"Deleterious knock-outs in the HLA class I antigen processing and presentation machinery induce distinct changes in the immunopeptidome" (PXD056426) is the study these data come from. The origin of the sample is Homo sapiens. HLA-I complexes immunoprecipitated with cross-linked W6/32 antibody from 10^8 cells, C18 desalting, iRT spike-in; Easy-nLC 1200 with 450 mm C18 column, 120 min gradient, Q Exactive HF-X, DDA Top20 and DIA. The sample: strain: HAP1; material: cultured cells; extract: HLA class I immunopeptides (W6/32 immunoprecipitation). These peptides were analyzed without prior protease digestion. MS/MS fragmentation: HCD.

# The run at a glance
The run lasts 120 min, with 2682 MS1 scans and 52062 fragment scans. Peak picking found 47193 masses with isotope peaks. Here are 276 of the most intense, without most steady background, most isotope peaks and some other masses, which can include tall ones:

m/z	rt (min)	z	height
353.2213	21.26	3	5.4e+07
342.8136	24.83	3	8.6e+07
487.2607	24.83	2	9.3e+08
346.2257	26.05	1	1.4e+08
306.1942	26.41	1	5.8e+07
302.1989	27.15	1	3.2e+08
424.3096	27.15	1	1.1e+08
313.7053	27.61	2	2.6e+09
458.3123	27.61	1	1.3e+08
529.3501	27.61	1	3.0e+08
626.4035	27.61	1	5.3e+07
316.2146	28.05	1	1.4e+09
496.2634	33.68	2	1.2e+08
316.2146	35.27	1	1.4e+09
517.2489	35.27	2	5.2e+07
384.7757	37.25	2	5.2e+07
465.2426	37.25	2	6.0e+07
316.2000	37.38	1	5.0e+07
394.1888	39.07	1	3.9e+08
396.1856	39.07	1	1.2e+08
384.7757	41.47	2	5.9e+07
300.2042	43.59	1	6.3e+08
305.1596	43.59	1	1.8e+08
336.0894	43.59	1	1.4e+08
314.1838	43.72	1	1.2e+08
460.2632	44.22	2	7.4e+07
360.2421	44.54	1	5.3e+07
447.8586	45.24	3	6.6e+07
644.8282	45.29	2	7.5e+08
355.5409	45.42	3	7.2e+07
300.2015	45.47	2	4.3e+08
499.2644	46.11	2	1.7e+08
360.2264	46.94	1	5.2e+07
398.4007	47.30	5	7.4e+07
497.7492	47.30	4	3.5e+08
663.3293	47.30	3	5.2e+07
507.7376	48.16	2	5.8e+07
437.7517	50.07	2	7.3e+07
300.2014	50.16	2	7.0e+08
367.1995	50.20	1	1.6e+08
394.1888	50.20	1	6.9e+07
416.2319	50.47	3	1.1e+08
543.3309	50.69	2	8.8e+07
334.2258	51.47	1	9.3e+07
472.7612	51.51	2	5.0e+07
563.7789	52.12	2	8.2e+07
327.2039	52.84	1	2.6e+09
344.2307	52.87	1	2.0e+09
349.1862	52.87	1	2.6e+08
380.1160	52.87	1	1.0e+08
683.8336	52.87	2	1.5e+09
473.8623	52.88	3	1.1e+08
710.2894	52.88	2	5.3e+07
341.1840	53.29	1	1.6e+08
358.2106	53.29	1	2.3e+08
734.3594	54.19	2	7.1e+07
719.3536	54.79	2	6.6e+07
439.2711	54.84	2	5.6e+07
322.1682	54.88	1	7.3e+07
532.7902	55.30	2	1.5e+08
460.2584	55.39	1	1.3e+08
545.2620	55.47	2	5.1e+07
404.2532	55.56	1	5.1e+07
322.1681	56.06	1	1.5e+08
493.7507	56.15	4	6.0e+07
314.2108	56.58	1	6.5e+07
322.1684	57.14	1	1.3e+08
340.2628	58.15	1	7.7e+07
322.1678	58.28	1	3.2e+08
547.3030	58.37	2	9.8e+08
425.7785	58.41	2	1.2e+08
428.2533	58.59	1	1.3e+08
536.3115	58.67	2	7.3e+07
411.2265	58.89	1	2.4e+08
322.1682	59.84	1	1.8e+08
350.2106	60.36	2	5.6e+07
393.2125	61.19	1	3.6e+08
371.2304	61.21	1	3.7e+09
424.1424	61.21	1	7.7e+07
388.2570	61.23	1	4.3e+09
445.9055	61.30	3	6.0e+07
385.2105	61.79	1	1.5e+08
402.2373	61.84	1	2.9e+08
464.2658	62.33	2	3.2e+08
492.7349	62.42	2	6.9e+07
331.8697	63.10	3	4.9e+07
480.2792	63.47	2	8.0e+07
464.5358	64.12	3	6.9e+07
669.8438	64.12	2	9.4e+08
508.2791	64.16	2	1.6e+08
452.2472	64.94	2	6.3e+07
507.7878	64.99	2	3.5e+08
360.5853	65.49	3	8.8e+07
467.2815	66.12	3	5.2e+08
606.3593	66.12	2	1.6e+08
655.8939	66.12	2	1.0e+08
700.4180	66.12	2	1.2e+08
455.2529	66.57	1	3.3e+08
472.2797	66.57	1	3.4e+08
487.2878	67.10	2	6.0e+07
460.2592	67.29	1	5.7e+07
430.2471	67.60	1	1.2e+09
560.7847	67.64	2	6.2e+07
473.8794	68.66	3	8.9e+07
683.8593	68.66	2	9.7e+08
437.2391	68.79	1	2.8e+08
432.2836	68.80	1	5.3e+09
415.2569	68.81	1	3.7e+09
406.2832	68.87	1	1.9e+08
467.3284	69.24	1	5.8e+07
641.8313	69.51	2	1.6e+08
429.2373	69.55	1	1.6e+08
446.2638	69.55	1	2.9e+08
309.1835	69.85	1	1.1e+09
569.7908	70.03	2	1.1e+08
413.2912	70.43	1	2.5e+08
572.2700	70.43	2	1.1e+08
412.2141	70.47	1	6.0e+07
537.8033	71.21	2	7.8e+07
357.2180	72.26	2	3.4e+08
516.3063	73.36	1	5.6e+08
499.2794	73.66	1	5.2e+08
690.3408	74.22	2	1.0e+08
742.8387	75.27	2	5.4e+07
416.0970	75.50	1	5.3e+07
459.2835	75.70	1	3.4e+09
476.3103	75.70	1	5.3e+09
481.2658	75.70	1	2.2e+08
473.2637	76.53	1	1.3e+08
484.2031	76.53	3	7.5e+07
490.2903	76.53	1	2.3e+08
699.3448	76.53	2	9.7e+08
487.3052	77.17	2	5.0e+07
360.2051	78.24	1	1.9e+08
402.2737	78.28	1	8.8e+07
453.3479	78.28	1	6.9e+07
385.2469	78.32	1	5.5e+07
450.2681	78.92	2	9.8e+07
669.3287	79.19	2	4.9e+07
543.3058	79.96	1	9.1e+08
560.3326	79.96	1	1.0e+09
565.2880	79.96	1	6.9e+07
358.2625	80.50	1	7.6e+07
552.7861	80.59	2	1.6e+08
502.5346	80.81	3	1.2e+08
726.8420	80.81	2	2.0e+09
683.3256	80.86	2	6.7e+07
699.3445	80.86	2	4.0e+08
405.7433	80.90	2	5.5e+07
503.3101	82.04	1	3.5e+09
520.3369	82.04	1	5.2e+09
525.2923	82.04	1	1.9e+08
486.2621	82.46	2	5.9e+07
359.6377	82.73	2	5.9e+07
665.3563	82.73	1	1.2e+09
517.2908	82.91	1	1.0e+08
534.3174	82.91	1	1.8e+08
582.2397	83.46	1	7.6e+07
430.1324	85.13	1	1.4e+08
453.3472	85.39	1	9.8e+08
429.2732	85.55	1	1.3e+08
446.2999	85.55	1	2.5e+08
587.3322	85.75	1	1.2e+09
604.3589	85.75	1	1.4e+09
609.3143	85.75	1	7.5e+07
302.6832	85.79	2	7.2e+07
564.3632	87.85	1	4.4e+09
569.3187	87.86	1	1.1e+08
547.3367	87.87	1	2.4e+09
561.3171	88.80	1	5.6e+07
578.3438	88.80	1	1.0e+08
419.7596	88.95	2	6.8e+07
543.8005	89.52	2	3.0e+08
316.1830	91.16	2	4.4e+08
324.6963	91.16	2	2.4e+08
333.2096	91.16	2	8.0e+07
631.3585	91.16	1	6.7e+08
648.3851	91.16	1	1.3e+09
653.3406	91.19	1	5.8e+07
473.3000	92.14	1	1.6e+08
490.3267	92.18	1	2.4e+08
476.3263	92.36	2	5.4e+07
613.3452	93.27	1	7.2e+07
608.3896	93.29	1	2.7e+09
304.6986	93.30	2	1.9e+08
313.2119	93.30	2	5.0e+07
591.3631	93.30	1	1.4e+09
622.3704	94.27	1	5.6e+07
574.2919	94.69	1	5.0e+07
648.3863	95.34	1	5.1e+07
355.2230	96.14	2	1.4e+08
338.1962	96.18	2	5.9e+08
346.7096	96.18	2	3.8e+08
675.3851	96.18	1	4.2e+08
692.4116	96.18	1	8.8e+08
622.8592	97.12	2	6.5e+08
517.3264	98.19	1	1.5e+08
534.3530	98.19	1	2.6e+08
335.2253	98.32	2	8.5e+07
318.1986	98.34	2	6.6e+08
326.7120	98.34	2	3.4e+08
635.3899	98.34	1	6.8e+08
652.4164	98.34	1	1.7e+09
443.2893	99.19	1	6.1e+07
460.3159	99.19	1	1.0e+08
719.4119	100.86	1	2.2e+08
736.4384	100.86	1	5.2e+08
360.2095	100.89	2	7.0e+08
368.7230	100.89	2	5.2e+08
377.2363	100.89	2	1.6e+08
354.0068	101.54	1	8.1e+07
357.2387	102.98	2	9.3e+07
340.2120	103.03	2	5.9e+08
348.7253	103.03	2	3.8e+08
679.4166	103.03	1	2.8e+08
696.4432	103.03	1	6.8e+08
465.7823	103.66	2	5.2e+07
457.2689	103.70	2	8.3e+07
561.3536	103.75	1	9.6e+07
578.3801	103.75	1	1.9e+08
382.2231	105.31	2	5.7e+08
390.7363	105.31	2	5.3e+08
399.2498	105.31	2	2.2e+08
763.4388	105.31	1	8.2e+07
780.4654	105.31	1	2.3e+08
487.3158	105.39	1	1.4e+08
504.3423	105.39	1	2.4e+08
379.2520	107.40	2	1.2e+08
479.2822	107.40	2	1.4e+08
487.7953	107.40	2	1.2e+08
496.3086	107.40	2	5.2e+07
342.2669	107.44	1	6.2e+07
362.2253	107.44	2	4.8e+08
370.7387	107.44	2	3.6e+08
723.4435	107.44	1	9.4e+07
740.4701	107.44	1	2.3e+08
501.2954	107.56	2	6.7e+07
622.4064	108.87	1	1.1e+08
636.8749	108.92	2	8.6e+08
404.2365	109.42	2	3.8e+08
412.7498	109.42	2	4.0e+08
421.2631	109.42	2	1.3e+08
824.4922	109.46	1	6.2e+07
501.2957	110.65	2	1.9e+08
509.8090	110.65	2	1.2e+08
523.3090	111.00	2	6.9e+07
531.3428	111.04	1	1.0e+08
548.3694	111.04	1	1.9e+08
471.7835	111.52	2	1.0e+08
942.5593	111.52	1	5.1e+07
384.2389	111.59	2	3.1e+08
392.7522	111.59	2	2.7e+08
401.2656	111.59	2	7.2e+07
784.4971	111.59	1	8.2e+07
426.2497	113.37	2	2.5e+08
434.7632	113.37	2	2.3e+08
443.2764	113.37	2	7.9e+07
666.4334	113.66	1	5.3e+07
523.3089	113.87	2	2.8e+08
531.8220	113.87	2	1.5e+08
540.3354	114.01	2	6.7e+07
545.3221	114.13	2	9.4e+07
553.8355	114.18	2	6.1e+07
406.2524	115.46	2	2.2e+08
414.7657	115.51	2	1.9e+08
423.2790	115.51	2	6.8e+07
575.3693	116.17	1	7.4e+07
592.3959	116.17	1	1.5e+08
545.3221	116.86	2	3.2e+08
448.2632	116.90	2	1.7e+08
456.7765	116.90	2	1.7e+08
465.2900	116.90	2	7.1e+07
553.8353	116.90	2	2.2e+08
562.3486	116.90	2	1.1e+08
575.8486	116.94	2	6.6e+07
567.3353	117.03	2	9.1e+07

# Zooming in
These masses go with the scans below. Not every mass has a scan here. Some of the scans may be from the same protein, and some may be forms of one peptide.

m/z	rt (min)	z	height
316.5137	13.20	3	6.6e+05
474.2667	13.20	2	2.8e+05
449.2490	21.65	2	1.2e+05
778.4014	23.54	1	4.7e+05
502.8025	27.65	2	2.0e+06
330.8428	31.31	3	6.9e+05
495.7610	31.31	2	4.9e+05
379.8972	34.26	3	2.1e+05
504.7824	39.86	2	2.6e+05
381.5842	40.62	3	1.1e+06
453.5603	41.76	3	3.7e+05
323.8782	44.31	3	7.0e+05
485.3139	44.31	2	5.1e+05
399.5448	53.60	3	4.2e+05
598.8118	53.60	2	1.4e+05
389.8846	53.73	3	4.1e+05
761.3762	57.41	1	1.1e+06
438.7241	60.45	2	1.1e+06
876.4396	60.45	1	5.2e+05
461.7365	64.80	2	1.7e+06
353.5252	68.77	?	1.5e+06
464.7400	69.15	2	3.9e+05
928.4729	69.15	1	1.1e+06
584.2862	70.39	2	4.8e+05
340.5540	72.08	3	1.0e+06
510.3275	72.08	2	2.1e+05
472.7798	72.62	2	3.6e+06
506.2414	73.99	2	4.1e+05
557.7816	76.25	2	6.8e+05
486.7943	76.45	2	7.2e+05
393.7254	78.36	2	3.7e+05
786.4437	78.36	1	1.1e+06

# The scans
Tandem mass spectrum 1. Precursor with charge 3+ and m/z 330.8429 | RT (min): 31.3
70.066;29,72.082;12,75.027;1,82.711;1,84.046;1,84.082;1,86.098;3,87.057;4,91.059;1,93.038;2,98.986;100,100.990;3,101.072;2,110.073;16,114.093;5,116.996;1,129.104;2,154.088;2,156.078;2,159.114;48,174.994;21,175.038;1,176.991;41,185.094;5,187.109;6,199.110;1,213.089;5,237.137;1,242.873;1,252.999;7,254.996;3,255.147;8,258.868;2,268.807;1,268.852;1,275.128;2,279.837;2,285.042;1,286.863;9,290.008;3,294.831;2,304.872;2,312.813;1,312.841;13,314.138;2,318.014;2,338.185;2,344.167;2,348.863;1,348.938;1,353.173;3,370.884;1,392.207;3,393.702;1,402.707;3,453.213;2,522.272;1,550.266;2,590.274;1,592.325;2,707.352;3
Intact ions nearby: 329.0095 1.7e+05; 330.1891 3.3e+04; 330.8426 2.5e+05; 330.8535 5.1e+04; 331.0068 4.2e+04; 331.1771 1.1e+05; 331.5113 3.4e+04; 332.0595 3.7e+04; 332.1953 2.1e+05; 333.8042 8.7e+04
Peak assignments: 70.066 is Imm-P, 72.082 is Imm-V, 110.073 is Imm-H, 159.114 is a2, 187.109 is b2, 237.137 is y2-H2O, 255.147 is y2, 268.807 is y7(3+), 314.138 is int PDT, 338.185 is int TVH, 392.207 is y3, 393.702 is y7-H2O(2+), 402.707 is y7(2+), 453.213 is int DTVH, 550.266 is int PDTVH, 592.325 is y5, 707.352 is y6
Rank 1: SVPDTVHHV [99%]
Protein: ATP-dependent RNA helicase DDX1 (DDX1, Q92499)

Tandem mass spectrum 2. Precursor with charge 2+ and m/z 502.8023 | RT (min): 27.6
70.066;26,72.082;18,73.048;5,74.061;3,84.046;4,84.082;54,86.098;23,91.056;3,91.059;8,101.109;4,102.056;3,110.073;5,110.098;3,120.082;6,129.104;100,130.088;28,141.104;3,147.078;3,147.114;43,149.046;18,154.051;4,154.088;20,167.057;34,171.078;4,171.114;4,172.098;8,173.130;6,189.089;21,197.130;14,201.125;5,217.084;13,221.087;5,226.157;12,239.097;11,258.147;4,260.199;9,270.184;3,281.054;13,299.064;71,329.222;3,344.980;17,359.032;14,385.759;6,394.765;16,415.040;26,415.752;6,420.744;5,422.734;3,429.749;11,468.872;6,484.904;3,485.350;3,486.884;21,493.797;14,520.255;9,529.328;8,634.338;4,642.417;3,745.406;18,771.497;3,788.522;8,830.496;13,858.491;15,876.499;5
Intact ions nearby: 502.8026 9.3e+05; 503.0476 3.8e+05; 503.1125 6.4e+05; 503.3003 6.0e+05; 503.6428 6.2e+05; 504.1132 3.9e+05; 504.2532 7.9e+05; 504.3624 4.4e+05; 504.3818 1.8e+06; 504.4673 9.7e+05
Peak assignments: 70.066 is Imm-P, 84.046 is Imm-E-H2O, 84.082 is Imm-K-NH3, 86.098 is Imm-L/I, 101.109 is Imm-K, 102.056 is Imm-E, 120.082 is Imm-F, 129.104 is y1-H2O, 130.088 is y1-NH3, 147.114 is y1, 189.089 is a2, 217.084 is b2, 260.199 is y2, 394.765 is y6(2+), 420.744 is b7-H2O(2+), 429.749 is b7(2+), 485.350 is y4, 493.797 is parent-H2O(2+), 520.255 is b4, 529.328 is int FRPK, 745.406 is b6, 771.497 is y6-NH3, 788.522 is y6, 830.496 is a7, 858.491 is b7
Rank 1: SEFRPKIK [98%]
Protein: High mobility group protein B3 (HMGB3, O15347)

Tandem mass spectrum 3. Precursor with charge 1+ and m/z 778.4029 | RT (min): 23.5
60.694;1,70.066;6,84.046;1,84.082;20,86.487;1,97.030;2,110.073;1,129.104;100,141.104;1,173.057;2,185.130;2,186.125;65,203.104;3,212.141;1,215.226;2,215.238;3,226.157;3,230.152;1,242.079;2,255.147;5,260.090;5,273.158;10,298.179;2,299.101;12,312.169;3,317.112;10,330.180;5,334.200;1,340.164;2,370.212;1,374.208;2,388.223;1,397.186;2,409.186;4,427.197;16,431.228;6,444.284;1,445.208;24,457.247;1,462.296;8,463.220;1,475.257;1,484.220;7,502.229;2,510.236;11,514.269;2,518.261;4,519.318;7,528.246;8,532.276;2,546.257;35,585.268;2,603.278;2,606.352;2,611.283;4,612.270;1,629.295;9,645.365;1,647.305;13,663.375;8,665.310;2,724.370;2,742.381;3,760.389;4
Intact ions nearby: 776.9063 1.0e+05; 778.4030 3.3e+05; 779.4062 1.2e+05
Peak assignments: 84.082 is Imm-K-NH3, 173.057 is b2, 255.147 is int SGK-H2O, 260.090 is b3, 273.158 is int SGK, 299.101 is b4-H2O, 317.112 is b4, 330.180 is int GSGK, 334.200 is y3, 374.208 is int SGKT, 388.223 is int GKTT, 427.197 is b5-H2O, 444.284 is y4-H2O, 445.208 is b5, 462.296 is y4, 518.261 is a6, 519.318 is y5, 528.246 is b6-H2O, 546.257 is b6, 606.352 is y6, 629.295 is b7-H2O, 645.365 is y7-H2O, 647.305 is b7, 663.375 is y7, 760.389 is parent-H2O
Rank 1: DGSGKTTL [99%]
Protein: Cytoplasmic dynein 1 light intermediate chain 2 (DYNC1LI2, O43237)

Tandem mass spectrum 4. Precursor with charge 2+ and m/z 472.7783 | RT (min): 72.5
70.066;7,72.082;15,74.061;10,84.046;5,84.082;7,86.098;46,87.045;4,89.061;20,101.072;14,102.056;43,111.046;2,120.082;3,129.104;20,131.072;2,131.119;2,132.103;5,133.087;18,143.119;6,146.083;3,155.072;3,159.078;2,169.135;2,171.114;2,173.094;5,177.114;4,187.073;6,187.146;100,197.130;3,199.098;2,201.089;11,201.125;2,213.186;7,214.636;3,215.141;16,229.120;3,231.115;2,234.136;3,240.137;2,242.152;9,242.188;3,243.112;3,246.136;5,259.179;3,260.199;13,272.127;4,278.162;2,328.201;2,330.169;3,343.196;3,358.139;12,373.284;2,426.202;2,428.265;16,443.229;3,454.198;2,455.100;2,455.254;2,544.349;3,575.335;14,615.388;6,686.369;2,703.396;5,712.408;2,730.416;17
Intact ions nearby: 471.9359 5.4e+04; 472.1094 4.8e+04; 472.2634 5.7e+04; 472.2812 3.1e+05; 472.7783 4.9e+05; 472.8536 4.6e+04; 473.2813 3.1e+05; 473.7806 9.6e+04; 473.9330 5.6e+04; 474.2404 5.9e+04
Peak assignments: 74.061 is a1, 84.082 is Imm-K-NH3, 86.098 is Imm-L/I, 132.103 is y1, 159.078 is int DA-CO, 187.073 is int DA, 187.146 is a2, 197.130 is b2-H2O, 201.125 is int LD-CO, 215.141 is b2, 229.120 is int LD, 242.188 is y2-H2O, 243.112 is int AGN, 260.199 is y2, 330.169 is b3, 358.139 is int DAGN, 373.284 is y3, 544.349 is y5, 615.388 is y6, 712.408 is y7-H2O, 730.416 is y7
Rank 1: TLDAGNIKL [99%]
Protein: Pre-mRNA-processing factor 40 homolog A (PRPF40A, O75400)

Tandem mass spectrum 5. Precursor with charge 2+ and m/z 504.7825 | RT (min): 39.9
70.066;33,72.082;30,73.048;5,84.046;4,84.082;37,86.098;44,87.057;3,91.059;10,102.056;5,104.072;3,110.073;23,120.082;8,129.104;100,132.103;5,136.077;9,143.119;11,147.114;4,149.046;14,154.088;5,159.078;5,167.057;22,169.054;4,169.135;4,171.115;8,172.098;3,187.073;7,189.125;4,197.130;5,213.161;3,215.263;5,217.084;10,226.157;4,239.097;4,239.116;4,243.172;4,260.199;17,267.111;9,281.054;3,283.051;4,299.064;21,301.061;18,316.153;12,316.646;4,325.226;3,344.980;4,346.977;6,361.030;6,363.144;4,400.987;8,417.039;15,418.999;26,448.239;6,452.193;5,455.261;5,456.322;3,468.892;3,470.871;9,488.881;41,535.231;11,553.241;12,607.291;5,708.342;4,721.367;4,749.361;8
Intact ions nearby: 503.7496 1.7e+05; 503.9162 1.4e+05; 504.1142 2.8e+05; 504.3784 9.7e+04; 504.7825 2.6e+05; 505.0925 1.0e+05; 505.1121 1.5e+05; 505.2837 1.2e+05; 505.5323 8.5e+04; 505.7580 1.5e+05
Peak assignments: 70.066 is Imm-P, 72.082 is Imm-V, 84.046 is Imm-E-H2O, 84.082 is Imm-K-NH3, 86.098 is Imm-L/I, 87.057 is Imm-N, 102.056 is Imm-E, 110.073 is Imm-H, 132.103 is y1, 239.116 is a2, 243.172 is y2-NH3, 260.199 is y2, 267.111 is b2, 316.646 is b6-H2O(2+), 325.226 is int PVK, 363.144 is b3-H2O, 452.193 is b4, 456.322 is y4, 535.231 is b5-H2O, 553.241 is b5, 721.367 is a7, 749.361 is b7
Rank 1: HENATPVKL [99%]
Protein: WD repeat and FYVE domain-containing protein 3 (WDFY3, Q8IZQ1)

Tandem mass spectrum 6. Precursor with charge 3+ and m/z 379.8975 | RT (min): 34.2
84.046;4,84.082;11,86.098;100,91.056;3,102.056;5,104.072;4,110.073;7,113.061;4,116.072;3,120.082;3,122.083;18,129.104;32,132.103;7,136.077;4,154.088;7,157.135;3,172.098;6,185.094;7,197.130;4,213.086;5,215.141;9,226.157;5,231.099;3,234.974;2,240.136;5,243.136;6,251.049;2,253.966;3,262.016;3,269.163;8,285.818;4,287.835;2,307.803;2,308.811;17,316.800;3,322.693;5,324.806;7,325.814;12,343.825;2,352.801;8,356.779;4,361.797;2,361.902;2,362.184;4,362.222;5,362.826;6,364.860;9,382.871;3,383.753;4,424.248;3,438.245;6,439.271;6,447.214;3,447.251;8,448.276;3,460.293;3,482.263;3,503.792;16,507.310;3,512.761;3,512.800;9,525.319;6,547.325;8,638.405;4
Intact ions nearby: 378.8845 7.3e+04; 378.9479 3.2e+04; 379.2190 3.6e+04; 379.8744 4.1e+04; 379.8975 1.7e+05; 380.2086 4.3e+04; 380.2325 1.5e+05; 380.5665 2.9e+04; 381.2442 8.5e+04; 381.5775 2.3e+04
Peak assignments: 84.046 is Imm-E-H2O, 84.082 is Imm-K-NH3, 86.098 is Imm-L/I, 102.056 is Imm-E, 110.073 is Imm-H, 132.103 is y1, 215.141 is a2, 243.136 is b2, 269.163 is y2, 383.753 is y6(2+), 439.271 is y7-H2O(2+), 448.276 is y7(2+), 482.263 is b4-H2O, 503.792 is b8(2+), 507.310 is y4-H2O, 512.800 is y8(2+), 525.319 is y4, 638.405 is y5
Rank 1: LEEKIKQHL [99%]
Protein: Thioredoxin-like protein 1 (TXNL1, O43396)

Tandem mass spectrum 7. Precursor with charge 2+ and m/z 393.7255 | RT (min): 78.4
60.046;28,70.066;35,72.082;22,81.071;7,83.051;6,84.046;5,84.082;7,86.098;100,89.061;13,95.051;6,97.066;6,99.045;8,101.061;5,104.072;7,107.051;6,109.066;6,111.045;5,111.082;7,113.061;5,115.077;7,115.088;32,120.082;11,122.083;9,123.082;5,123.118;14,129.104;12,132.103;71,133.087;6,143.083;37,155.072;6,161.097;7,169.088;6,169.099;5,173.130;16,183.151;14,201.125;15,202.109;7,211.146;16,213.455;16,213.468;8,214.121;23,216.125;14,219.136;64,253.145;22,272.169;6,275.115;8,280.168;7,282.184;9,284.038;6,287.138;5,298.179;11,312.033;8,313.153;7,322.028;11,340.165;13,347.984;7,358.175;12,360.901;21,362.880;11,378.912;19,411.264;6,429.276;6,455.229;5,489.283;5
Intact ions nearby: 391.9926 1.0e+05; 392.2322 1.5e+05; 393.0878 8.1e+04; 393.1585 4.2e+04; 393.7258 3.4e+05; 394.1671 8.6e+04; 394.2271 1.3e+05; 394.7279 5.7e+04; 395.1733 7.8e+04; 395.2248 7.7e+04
Peak assignments: 60.046 is Imm-S, 70.066 is Imm-P, 86.098 is Imm-L/I, 115.088 is a2, 132.103 is y1, 143.083 is b2, 183.151 is int PL-CO, 201.125 is y2-H2O, 211.146 is int PL, 214.121 is b3, 219.136 is y2, 280.168 is int SPL-H2O, 287.138 is int AAGS, 298.179 is int SPL, 313.153 is int AGSP, 340.165 is b5-H2O, 358.175 is b5, 411.264 is y4-H2O, 429.276 is y4, 455.229 is b6
Rank 1: AAAGSPLSL [90%]; KNDPLSL [5%]
Protein: Zinc finger protein 385A (ZNF385A, Q96PM9)

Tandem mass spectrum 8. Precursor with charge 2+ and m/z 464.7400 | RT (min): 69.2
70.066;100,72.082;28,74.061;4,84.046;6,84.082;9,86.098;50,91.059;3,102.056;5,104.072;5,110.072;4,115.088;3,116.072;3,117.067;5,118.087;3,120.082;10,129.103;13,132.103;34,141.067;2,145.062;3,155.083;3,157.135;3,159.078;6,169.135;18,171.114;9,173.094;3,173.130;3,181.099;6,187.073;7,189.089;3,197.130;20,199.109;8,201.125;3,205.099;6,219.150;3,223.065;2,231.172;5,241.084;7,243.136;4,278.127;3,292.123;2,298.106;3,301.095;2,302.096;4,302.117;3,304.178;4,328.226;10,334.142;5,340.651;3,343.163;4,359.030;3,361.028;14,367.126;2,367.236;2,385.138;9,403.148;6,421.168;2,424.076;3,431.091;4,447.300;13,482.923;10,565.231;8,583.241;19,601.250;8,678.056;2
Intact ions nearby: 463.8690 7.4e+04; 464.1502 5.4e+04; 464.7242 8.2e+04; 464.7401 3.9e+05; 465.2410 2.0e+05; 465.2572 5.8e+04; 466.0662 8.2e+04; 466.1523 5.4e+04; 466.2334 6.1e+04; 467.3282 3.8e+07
Peak assignments: 70.066 is Imm-P, 72.082 is Imm-V, 74.061 is Imm-T, 84.046 is Imm-E-H2O, 86.098 is Imm-L/I, 102.056 is a1, 117.067 is int GS-CO, 132.103 is y1, 145.062 is int GS, 159.078 is int EG-CO, 169.135 is int PV-CO, 171.114 is int PT-CO, 181.099 is int PT-H2O, 187.073 is int EG, 197.130 is int PV, 199.109 is int PT, 231.172 is y2, 241.084 is b2-H2O, 298.106 is b3-H2O, 328.226 is y3, 343.163 is int GSPT, 385.138 is b4-H2O, 403.148 is b4, 583.241 is b6-H2O, 601.250 is b6
Rank 1: EEGSPTPVL [99%]
Protein: Menin (MEN1, O00255)

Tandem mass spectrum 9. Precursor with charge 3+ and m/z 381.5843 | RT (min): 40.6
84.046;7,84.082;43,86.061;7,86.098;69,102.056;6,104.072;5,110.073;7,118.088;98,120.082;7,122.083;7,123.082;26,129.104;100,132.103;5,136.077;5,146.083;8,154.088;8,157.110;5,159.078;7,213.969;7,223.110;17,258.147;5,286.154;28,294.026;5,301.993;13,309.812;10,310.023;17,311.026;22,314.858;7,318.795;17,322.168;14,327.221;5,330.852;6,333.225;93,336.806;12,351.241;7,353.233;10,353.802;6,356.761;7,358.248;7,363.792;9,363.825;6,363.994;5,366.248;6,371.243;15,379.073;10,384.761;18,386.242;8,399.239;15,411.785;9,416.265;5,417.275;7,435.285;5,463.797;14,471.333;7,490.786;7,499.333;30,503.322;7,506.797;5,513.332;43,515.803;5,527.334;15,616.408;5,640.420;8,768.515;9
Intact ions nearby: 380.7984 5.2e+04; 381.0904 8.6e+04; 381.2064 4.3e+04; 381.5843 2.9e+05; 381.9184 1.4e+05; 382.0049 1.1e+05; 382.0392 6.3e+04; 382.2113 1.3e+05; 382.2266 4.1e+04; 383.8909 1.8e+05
Peak assignments: 84.046 is Imm-E-H2O, 84.082 is Imm-K-NH3, 86.098 is Imm-L/I, 102.056 is Imm-E, 118.088 is y1, 258.147 is b2, 371.243 is b3, 386.242 is int KEK, 435.285 is b7(2+), 499.333 is int LKEK, 513.332 is b8(2+)
Rank 1: KELLKEKRV [65%]
Protein: Pre-mRNA-processing factor 40 homolog A (PRPF40A, O75400), if the peptide is right

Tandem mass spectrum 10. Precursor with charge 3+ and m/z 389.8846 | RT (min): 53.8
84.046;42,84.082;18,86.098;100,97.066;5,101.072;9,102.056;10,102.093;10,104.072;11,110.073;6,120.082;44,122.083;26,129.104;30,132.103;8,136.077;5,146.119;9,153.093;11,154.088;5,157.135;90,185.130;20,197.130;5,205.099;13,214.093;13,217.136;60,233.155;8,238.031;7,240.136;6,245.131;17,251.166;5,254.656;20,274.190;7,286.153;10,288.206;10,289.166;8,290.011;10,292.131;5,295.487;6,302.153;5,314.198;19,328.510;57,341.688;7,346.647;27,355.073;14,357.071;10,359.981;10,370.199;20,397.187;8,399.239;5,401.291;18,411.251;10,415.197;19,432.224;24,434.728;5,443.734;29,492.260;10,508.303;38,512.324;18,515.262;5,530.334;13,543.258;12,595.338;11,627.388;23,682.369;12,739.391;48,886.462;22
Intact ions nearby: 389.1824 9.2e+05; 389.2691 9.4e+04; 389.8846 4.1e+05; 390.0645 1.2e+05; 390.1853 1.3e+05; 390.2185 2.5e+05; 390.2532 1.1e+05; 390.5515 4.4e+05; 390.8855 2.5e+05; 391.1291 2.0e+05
Peak assignments: 86.098 is Imm-L/I, 110.073 is Imm-H, 120.082 is Imm-F, 157.135 is a2, 185.130 is b2, 205.099 is int FG, 217.136 is int PF-CO, 245.131 is int PF, 254.656 is y4(2+), 274.190 is y2, 289.166 is y5-H2O(2+), 292.131 is int FGS, 302.153 is int PFG, 328.510 is y9(3+), 341.688 is y6(2+), 370.199 is y7(2+), 411.251 is y3, 434.728 is y8-H2O(2+), 443.734 is y8(2+), 492.260 is y9(2+), 508.303 is y4, 595.338 is y5, 682.369 is y6, 739.391 is y7, 886.462 is y8
Rank 1: ALPFGSSPHRV [99%]
Protein: Osteopetrosis-associated transmembrane protein 1 (OSTM1, Q86WC4)

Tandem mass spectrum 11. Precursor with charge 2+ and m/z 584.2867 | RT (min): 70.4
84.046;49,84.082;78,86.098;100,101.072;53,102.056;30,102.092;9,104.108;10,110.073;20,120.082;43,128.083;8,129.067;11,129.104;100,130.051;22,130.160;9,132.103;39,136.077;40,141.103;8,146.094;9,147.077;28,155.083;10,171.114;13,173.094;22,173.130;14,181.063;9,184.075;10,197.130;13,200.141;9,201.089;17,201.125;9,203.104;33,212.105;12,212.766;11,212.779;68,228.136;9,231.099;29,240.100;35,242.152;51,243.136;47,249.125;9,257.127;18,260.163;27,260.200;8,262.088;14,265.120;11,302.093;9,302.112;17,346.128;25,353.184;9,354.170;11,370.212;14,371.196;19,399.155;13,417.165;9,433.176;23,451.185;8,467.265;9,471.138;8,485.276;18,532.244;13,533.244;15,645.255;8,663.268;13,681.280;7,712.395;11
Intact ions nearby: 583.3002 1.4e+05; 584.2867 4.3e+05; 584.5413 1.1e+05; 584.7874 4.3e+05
Peak assignments: 84.046 is Imm-E-H2O, 86.098 is Imm-L/I, 101.072 is Imm-Q, 102.056 is Imm-E, 132.103 is y1, 136.077 is Imm-Y, 203.104 is a2, 231.099 is b2, 242.152 is y2-H2O, 243.136 is y2-NH3, 260.163 is y2, 346.128 is b3, 370.212 is y3-H2O, 371.196 is y3-NH3, 399.155 is b4-H2O, 417.165 is b4, 451.185 is int DAYT, 663.268 is b6-H2O, 681.280 is b6
Rank 1: TEDAYTVQQL [99%]
Protein: Cullin-1 (CUL1, Q13616)

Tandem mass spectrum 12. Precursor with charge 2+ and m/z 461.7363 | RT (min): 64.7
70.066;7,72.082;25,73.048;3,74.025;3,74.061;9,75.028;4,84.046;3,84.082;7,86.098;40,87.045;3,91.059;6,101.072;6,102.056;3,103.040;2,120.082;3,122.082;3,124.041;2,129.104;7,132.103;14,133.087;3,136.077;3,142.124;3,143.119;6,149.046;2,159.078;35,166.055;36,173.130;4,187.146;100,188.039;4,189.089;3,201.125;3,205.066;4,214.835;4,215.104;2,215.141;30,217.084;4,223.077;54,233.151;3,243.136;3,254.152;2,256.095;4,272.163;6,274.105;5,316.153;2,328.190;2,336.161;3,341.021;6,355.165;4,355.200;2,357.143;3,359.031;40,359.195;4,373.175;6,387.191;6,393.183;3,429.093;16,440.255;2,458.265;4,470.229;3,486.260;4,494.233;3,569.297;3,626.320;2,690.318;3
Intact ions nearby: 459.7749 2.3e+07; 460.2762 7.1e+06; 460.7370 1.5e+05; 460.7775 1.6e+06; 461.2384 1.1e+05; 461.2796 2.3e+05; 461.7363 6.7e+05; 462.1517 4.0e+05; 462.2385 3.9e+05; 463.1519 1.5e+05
Peak assignments: 72.082 is Imm-V, 74.061 is a1, 86.098 is Imm-L/I, 102.056 is y1-CH4SO, 159.078 is y2-CH4SO, 166.055 is y1, 187.146 is a2, 189.089 is int DT-CO, 205.066 is y2-H2O, 215.104 is int VD, 215.141 is b2, 217.084 is int DT, 223.077 is y2, 256.095 is int DTG-H2O, 272.163 is y3-CH4SO, 274.105 is int DTG, 316.153 is int VDT, 328.190 is int IVD, 336.161 is y3, 373.175 is int VDTG, 387.191 is int DTGI, 393.183 is y4, 494.233 is y5, 569.297 is b6-H2O, 690.318 is y7-H2O
Rank 1: TIVDTGIGM(ox) [50%]; TLVDTGIGM(ox) [50%]
Protein: Heat shock protein HSP 90-alpha (HSP90AA1, P07900) (or a close relative)

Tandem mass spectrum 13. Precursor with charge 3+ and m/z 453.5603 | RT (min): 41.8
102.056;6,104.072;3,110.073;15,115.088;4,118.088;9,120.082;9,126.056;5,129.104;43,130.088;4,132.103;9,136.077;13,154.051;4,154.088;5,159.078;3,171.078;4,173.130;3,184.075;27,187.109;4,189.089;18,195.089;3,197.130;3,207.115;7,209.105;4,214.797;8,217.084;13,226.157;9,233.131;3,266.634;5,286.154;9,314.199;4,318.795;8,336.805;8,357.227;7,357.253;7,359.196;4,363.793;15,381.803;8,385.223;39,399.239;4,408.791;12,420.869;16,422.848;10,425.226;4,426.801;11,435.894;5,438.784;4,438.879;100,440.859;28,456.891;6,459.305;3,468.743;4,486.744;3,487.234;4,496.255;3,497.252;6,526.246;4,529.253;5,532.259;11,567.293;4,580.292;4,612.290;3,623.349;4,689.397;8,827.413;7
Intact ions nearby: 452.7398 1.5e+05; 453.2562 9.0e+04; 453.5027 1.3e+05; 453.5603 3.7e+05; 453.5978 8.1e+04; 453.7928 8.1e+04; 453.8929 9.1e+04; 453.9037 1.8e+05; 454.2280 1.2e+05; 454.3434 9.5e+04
Peak assignments: 102.056 is Imm-E, 110.073 is Imm-H, 118.088 is y1, 136.077 is Imm-Y, 187.109 is y2-H2O, 266.634 is b4(2+), 286.154 is b2, 357.227 is a3, 359.196 is y4, 385.223 is b3, 496.255 is y5, 526.246 is int PYAHG, 529.253 is b9(2+), 532.259 is b4, 567.293 is y6, 612.290 is b5-NH3, 827.413 is y8
Rank 1: REVM(ox)PYAHGPSV [99%]
Protein: Oligodendrocyte transcription factor 2 (OLIG2, Q13516) (or a close relative)

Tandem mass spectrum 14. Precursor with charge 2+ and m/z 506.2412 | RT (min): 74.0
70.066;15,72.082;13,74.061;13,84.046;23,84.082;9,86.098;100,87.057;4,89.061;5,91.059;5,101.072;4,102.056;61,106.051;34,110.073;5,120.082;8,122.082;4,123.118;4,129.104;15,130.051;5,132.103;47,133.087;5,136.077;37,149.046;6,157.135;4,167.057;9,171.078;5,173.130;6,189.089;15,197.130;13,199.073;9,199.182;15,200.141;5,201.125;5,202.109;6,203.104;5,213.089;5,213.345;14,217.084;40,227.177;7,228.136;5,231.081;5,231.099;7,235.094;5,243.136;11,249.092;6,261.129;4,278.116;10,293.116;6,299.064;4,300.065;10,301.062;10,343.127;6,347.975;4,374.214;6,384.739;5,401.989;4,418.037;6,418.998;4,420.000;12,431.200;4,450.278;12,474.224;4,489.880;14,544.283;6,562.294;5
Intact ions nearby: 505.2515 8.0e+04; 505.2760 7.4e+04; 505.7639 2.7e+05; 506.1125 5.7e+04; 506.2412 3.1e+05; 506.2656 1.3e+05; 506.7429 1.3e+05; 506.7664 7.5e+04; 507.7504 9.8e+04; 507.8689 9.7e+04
Peak assignments: 84.046 is Imm-E-H2O, 86.098 is Imm-L/I, 87.057 is Imm-N, 102.056 is Imm-E, 132.103 is y1, 136.077 is Imm-Y, 189.089 is a2, 199.073 is b2-H2O, 217.084 is b2, 243.136 is y2-H2O, 343.127 is b4-H2O, 474.224 is b5
Rank 1: SESGINYEI [90%]
Protein: Dolichol-phosphate mannosyltransferase subunit 1 (DPM1, O60762)

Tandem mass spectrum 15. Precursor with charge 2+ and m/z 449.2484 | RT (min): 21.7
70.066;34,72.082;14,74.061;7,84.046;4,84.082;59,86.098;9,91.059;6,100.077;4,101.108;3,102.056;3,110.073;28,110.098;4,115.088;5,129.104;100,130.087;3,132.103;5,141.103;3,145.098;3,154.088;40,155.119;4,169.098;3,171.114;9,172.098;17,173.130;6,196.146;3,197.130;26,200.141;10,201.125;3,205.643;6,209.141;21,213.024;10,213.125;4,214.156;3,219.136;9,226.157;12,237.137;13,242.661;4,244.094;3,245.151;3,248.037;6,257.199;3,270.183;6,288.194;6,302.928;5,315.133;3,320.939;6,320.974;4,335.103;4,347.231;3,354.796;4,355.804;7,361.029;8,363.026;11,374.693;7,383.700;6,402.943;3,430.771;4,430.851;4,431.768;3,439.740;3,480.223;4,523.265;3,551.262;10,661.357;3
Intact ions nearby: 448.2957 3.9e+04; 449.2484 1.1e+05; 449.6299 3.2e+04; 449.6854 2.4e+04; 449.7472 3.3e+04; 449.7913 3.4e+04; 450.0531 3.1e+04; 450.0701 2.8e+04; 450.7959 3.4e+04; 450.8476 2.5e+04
Peak assignments: 72.082 is Imm-V, 84.082 is Imm-K-NH3, 86.098 is Imm-L/I, 101.108 is Imm-K, 110.073 is Imm-H, 132.103 is y1, 201.125 is y2-H2O, 209.141 is a2, 219.136 is y2, 237.137 is b2, 244.094 is int DGA, 315.133 is int DGAA, 347.231 is y3, 374.693 is b8-H2O(2+), 383.700 is b8(2+), 480.223 is b5, 523.265 is a6, 551.262 is b6, 661.357 is y7
Rank 1: HVDGAAKSL [99%]
Protein: Serine/threonine-protein kinase PAK 2 (PAK2, Q13177)

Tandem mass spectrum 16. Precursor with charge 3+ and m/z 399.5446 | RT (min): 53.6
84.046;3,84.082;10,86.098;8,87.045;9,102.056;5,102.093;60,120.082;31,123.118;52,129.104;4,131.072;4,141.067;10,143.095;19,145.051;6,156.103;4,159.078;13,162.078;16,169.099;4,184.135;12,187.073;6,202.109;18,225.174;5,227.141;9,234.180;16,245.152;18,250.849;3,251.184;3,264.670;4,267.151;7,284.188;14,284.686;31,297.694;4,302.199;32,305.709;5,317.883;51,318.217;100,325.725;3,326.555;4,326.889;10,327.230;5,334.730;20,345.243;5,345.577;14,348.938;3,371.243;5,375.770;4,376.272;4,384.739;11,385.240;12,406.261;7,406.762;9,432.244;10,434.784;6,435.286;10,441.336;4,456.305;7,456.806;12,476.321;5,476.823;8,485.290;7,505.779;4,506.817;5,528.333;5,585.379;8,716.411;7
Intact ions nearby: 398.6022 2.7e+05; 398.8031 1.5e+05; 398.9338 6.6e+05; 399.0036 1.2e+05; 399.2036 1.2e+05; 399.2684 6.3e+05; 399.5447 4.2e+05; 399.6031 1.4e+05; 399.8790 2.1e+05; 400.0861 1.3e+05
Peak assignments: 84.046 is Imm-E-H2O, 84.082 is Imm-K-NH3, 86.098 is Imm-L/I, 102.056 is Imm-E, 120.082 is Imm-F, 159.078 is a2, 187.073 is b2, 432.244 is y7(2+), 456.305 is y4-NH3, 505.779 is y8(2+), 716.411 is y6
Rank 1: GEFFENRKGL [90%]
Protein: Protein Wiz (WIZ, O95785)

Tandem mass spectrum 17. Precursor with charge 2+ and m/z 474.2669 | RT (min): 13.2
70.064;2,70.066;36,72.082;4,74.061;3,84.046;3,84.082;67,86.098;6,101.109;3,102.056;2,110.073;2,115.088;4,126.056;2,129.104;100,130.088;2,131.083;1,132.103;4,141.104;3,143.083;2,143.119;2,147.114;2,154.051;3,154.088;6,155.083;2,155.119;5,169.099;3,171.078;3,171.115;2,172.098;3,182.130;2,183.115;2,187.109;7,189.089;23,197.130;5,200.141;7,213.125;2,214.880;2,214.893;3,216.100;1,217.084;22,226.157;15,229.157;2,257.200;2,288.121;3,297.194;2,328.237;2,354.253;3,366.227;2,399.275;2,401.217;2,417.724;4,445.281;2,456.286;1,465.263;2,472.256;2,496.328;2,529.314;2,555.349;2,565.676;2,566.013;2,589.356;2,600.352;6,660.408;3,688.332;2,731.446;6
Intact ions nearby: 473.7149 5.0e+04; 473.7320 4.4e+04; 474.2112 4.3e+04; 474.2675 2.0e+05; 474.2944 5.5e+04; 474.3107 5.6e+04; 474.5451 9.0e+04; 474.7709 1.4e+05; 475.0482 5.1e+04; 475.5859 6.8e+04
Peak assignments: 84.046 is Imm-E-H2O, 84.082 is Imm-K-NH3, 86.098 is Imm-L/I, 101.109 is Imm-K, 102.056 is Imm-E, 132.103 is y1, 189.089 is a2, 217.084 is b2, 288.121 is b3, 366.227 is y7(2+), 445.281 is y4, 465.263 is parent-H2O(2+), 660.408 is y6, 688.332 is b7, 731.446 is y7
Rank 1: SEASKNAKL [95%]
Protein: WD repeat and FYVE domain-containing protein 3 (WDFY3, Q8IZQ1)

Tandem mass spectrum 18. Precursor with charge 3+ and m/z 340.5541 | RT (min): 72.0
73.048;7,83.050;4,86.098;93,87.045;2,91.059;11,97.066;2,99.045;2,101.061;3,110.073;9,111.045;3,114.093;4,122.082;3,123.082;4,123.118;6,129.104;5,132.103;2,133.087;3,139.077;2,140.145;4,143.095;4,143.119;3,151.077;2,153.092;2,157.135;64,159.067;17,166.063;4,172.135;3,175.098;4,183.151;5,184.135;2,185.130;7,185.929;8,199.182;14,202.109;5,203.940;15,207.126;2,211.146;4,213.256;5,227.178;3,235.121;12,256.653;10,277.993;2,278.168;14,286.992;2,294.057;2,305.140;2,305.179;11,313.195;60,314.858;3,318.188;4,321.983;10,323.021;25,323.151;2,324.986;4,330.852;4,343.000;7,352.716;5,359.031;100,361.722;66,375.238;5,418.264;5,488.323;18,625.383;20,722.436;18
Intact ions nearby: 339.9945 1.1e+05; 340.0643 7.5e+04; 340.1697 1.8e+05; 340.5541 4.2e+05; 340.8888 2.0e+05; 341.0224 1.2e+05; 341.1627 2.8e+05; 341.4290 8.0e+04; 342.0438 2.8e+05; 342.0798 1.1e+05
Peak assignments: 86.098 is Imm-L/I, 110.073 is Imm-H, 114.093 is y1-H2O, 132.103 is y1, 157.135 is a2, 183.151 is int LP-CO, 185.130 is b2, 199.182 is int IL-CO, 207.126 is int PH-CO, 211.146 is int LP, 227.178 is int IL, 235.121 is int PH, 313.195 is y5(2+), 352.716 is y6-H2O(2+), 361.722 is y6(2+), 375.238 is y3, 418.264 is y7(2+), 488.323 is y4, 625.383 is y5, 722.436 is y6
Rank 1: AILPHLRSL [99%]
Protein: Splicing factor 3B subunit 1 (SF3B1, O75533)

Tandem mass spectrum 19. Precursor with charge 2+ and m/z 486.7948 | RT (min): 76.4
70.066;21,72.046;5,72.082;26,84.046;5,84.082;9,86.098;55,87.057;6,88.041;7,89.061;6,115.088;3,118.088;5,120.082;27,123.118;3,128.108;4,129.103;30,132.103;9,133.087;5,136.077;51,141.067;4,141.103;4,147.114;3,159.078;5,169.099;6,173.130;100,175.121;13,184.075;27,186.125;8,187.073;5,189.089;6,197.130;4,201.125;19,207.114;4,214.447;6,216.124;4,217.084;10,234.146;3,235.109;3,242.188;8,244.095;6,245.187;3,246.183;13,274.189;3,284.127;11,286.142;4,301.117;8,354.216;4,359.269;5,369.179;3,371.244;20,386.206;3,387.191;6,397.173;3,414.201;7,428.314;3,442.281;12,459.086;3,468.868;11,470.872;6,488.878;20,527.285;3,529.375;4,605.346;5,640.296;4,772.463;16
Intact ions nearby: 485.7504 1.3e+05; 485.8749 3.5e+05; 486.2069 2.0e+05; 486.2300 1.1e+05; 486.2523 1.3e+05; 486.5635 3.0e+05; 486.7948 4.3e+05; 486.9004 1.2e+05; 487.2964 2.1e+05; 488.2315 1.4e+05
Peak assignments: 72.082 is Imm-V, 84.046 is Imm-E-H2O, 84.082 is Imm-K-NH3, 86.098 is Imm-L/I, 87.057 is Imm-N, 118.088 is y1, 173.130 is a2, 201.125 is b2, 246.183 is y2, 301.117 is int NEG, 359.269 is y3, 414.201 is int INEG, 529.375 is y5, 772.463 is y7
Rank 1: SINEGLLKV [99%]
Protein: Ribosome-releasing factor 2, mitochondrial (GFM2, Q969S9)

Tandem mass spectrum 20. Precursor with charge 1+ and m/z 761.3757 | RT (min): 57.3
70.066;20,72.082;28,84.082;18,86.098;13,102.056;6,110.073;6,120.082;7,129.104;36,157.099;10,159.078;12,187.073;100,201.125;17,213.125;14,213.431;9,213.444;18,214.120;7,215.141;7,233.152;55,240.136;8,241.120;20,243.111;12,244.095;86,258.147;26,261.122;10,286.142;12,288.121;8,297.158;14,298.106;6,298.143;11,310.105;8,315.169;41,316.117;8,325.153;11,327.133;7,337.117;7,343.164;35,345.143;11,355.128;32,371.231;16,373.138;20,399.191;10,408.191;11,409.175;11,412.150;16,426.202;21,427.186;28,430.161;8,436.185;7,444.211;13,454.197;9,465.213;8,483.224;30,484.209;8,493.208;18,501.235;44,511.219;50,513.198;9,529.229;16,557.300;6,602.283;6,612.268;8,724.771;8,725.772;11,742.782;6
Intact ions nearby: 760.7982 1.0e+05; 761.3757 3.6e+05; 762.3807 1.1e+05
Peak assignments: 72.082 is Imm-V, 86.098 is Imm-L/I, 102.056 is Imm-E, 129.104 is int GV-CO, 157.099 is int GV, 159.078 is a2, 187.073 is b2, 201.125 is int VT, 215.141 is y2-H2O, 233.152 is y2, 240.136 is int GVT-H2O, 244.095 is b3, 258.147 is int GVT, 286.142 is int EGV, 298.106 is int EGE-H2O, 316.117 is int EGE, 343.164 is int GEGV, 345.143 is a4, 355.128 is b4-H2O, 371.231 is y4-H2O, 373.138 is b4, 412.150 is b5-H2O, 430.161 is b5, 501.235 is a6, 511.219 is b6-H2O, 529.229 is b6, 557.300 is y6-H2O, 612.268 is b7-H2O
Rank 1: GEGEGVTL [85%]; DQEGVTI [10%]
Protein: Large neutral amino acids transporter small subunit 1 (SLC7A5, Q01650) (or a close relative)

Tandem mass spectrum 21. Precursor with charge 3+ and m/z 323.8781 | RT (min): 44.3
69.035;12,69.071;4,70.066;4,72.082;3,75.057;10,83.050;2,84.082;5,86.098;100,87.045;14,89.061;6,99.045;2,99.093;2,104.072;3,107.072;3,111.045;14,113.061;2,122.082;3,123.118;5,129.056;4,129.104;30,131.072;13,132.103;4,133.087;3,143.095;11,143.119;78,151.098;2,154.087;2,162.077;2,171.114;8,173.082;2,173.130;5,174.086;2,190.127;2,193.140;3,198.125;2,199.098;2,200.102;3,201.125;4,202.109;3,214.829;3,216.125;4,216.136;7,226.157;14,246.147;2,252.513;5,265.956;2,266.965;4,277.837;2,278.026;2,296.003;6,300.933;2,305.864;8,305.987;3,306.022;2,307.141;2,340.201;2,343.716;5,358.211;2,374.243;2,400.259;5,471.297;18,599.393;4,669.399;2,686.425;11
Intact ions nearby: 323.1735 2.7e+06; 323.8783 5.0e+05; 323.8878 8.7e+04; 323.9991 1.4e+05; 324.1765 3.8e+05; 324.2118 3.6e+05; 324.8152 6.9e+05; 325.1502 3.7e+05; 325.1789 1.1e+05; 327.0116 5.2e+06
Peak assignments: 70.066 is Imm-P, 84.082 is Imm-K-NH3, 86.098 is Imm-L/I, 132.103 is y1, 143.119 is a2, 171.114 is b2, 173.130 is int IS-CO, 198.125 is int SK-H2O, 201.125 is int IS, 216.136 is int SK, 226.157 is int KP, 246.147 is y2, 340.201 is int PKN, 343.716 is y6(2+), 374.243 is y3, 400.259 is y7(2+), 471.297 is y4, 599.393 is y5, 669.399 is y6-NH3, 686.425 is y6
Rank 1: GIISKPKNL [90%]; VALSPKKNI [5%]
Protein: N(6)-adenosine-methyltransferase catalytic subunit METTL3 (METTL3, Q86U44)

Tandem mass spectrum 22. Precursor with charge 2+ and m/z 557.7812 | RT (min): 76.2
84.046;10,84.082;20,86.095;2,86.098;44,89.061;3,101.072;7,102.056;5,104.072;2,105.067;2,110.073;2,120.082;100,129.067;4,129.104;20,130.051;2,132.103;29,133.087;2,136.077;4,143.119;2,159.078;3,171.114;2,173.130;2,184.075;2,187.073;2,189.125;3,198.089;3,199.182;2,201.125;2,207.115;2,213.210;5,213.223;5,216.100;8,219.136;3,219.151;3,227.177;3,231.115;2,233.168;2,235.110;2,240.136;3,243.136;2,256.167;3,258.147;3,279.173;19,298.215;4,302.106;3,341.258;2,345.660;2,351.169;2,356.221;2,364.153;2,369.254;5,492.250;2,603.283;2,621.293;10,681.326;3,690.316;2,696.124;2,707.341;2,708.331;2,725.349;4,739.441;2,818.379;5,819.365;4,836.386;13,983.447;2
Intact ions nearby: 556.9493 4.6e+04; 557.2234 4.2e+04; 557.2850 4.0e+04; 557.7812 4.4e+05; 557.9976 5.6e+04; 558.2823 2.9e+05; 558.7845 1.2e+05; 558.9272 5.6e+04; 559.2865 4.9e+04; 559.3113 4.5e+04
Peak assignments: 84.046 is Imm-E-H2O, 84.082 is Imm-K-NH3, 86.098 is Imm-L/I, 101.072 is Imm-Q, 102.056 is Imm-E, 120.082 is Imm-F, 132.103 is y1, 198.089 is int SQ-H2O, 207.115 is int SF-CO, 216.100 is int SQ, 235.110 is int SF, 240.136 is b2-H2O, 258.147 is b2, 279.173 is y2, 345.660 is b6-H2O(2+), 364.153 is int ESF, 492.250 is b4, 603.283 is b5-H2O, 621.293 is b5, 690.316 is b6-H2O, 708.331 is b6, 818.379 is b7-H2O, 819.365 is b7-NH3, 836.386 is b7, 983.447 is b8
Rank 1: KESFESQFL [99%]
Protein: Cullin-1 (CUL1, Q13616)

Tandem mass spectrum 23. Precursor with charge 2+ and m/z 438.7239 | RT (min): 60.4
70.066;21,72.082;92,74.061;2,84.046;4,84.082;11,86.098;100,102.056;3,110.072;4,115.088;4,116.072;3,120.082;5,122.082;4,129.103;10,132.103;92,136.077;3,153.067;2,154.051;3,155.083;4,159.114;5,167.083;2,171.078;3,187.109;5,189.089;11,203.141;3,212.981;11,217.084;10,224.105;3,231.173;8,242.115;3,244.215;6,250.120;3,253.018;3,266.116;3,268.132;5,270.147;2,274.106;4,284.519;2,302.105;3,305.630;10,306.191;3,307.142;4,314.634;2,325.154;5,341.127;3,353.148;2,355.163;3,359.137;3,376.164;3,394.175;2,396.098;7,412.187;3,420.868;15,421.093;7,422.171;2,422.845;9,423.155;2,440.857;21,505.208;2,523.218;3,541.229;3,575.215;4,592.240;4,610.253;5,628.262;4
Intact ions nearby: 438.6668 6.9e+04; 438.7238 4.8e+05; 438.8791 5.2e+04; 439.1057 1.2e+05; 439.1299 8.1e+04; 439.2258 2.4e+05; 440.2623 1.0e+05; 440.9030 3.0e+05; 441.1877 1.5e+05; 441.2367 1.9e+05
Peak assignments: 70.066 is Imm-P, 72.082 is Imm-V, 74.061 is Imm-T, 84.046 is Imm-E-H2O, 86.098 is Imm-L/I, 102.056 is Imm-E, 132.103 is y1, 155.083 is int GP, 159.114 is int SV-CO, 187.109 is int SV, 189.089 is a2, 217.084 is b2, 224.105 is int GPS-H2O, 231.173 is y2, 242.115 is int GPS, 274.106 is b3, 353.148 is b4-H2O, 541.229 is b6-H2O, 628.262 is b7-H2O
Rank 1: SEGPSTSVL [98%]
Protein: Melanoma-associated antigen E1 (MAGEE1, Q9HCI5)

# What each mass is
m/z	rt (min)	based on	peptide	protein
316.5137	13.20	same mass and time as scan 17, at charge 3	SEASKNAKL	WDFY3
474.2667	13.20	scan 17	SEASKNAKL	WDFY3
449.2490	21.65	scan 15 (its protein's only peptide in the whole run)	HVDGAAKSL	PAK2 (rests on one peptide)
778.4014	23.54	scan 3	DGSGKTTL	DYNC1LI2
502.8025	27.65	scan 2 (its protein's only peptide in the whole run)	SEFRPKIK	HMGB3 (rests on one peptide)
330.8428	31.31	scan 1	SVPDTVHHV	DDX1
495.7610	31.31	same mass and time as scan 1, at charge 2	SVPDTVHHV	DDX1
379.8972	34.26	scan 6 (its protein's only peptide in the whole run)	LEEKIKQHL	TXNL1 (rests on one peptide)
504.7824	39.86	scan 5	HENATPVKL	WDFY3
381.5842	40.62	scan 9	KELLKEKRV (uncertain)	PRPF40A, if the peptide is right
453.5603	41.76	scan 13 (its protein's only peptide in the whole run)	REVM(ox)PYAHGPSV	OLIG2 (or a close relative) (rests on one peptide)
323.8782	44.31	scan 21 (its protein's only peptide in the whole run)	GIISKPKNL	METTL3 (rests on one peptide)
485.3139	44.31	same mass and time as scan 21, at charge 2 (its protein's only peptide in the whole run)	GIISKPKNL	METTL3 (rests on one peptide)
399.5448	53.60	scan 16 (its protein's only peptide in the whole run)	GEFFENRKGL	WIZ (rests on one peptide)
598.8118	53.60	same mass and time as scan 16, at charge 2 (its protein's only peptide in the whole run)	GEFFENRKGL	WIZ (rests on one peptide)
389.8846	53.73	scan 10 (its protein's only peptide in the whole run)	ALPFGSSPHRV	OSTM1 (rests on one peptide)
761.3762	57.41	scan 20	GEGEGVTL	SLC7A5 (or a close relative)
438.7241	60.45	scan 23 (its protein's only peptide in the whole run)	SEGPSTSVL	MAGEE1 (rests on one peptide)
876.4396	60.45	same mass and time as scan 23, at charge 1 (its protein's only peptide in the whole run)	SEGPSTSVL	MAGEE1 (rests on one peptide)
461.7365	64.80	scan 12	TIVDTGIGM(ox) (I or L uncertain)	HSP90AA1 (or a close relative)
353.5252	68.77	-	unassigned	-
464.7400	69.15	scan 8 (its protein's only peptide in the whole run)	EEGSPTPVL	MEN1 (rests on one peptide)
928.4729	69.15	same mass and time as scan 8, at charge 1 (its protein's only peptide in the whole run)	EEGSPTPVL	MEN1 (rests on one peptide)
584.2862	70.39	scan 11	TEDAYTVQQL	CUL1
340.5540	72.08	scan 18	AILPHLRSL	SF3B1
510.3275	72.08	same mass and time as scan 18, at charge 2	AILPHLRSL	SF3B1
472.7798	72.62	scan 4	TLDAGNIKL	PRPF40A
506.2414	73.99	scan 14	SESGINYEI	DPM1
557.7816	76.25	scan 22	KESFESQFL	CUL1
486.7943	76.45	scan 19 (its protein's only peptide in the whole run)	SINEGLLKV	GFM2 (rests on one peptide)
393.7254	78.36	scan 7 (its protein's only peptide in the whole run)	AAAGSPLSL	ZNF385A (rests on one peptide)
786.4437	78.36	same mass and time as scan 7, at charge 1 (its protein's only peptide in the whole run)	AAAGSPLSL	ZNF385A (rests on one peptide)

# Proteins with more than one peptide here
- Scans 5 and 17: 2 peptides of WD repeat and FYVE domain-containing protein 3 (WDFY3, Q8IZQ1). These scans cover residues 1360-1368 and 1531-1539 of its 3526 residues.
- Scans 11 and 22: 2 peptides of Cullin-1 (CUL1, Q13616). These scans cover residues 229-237 and 616-625 of its 776 residues.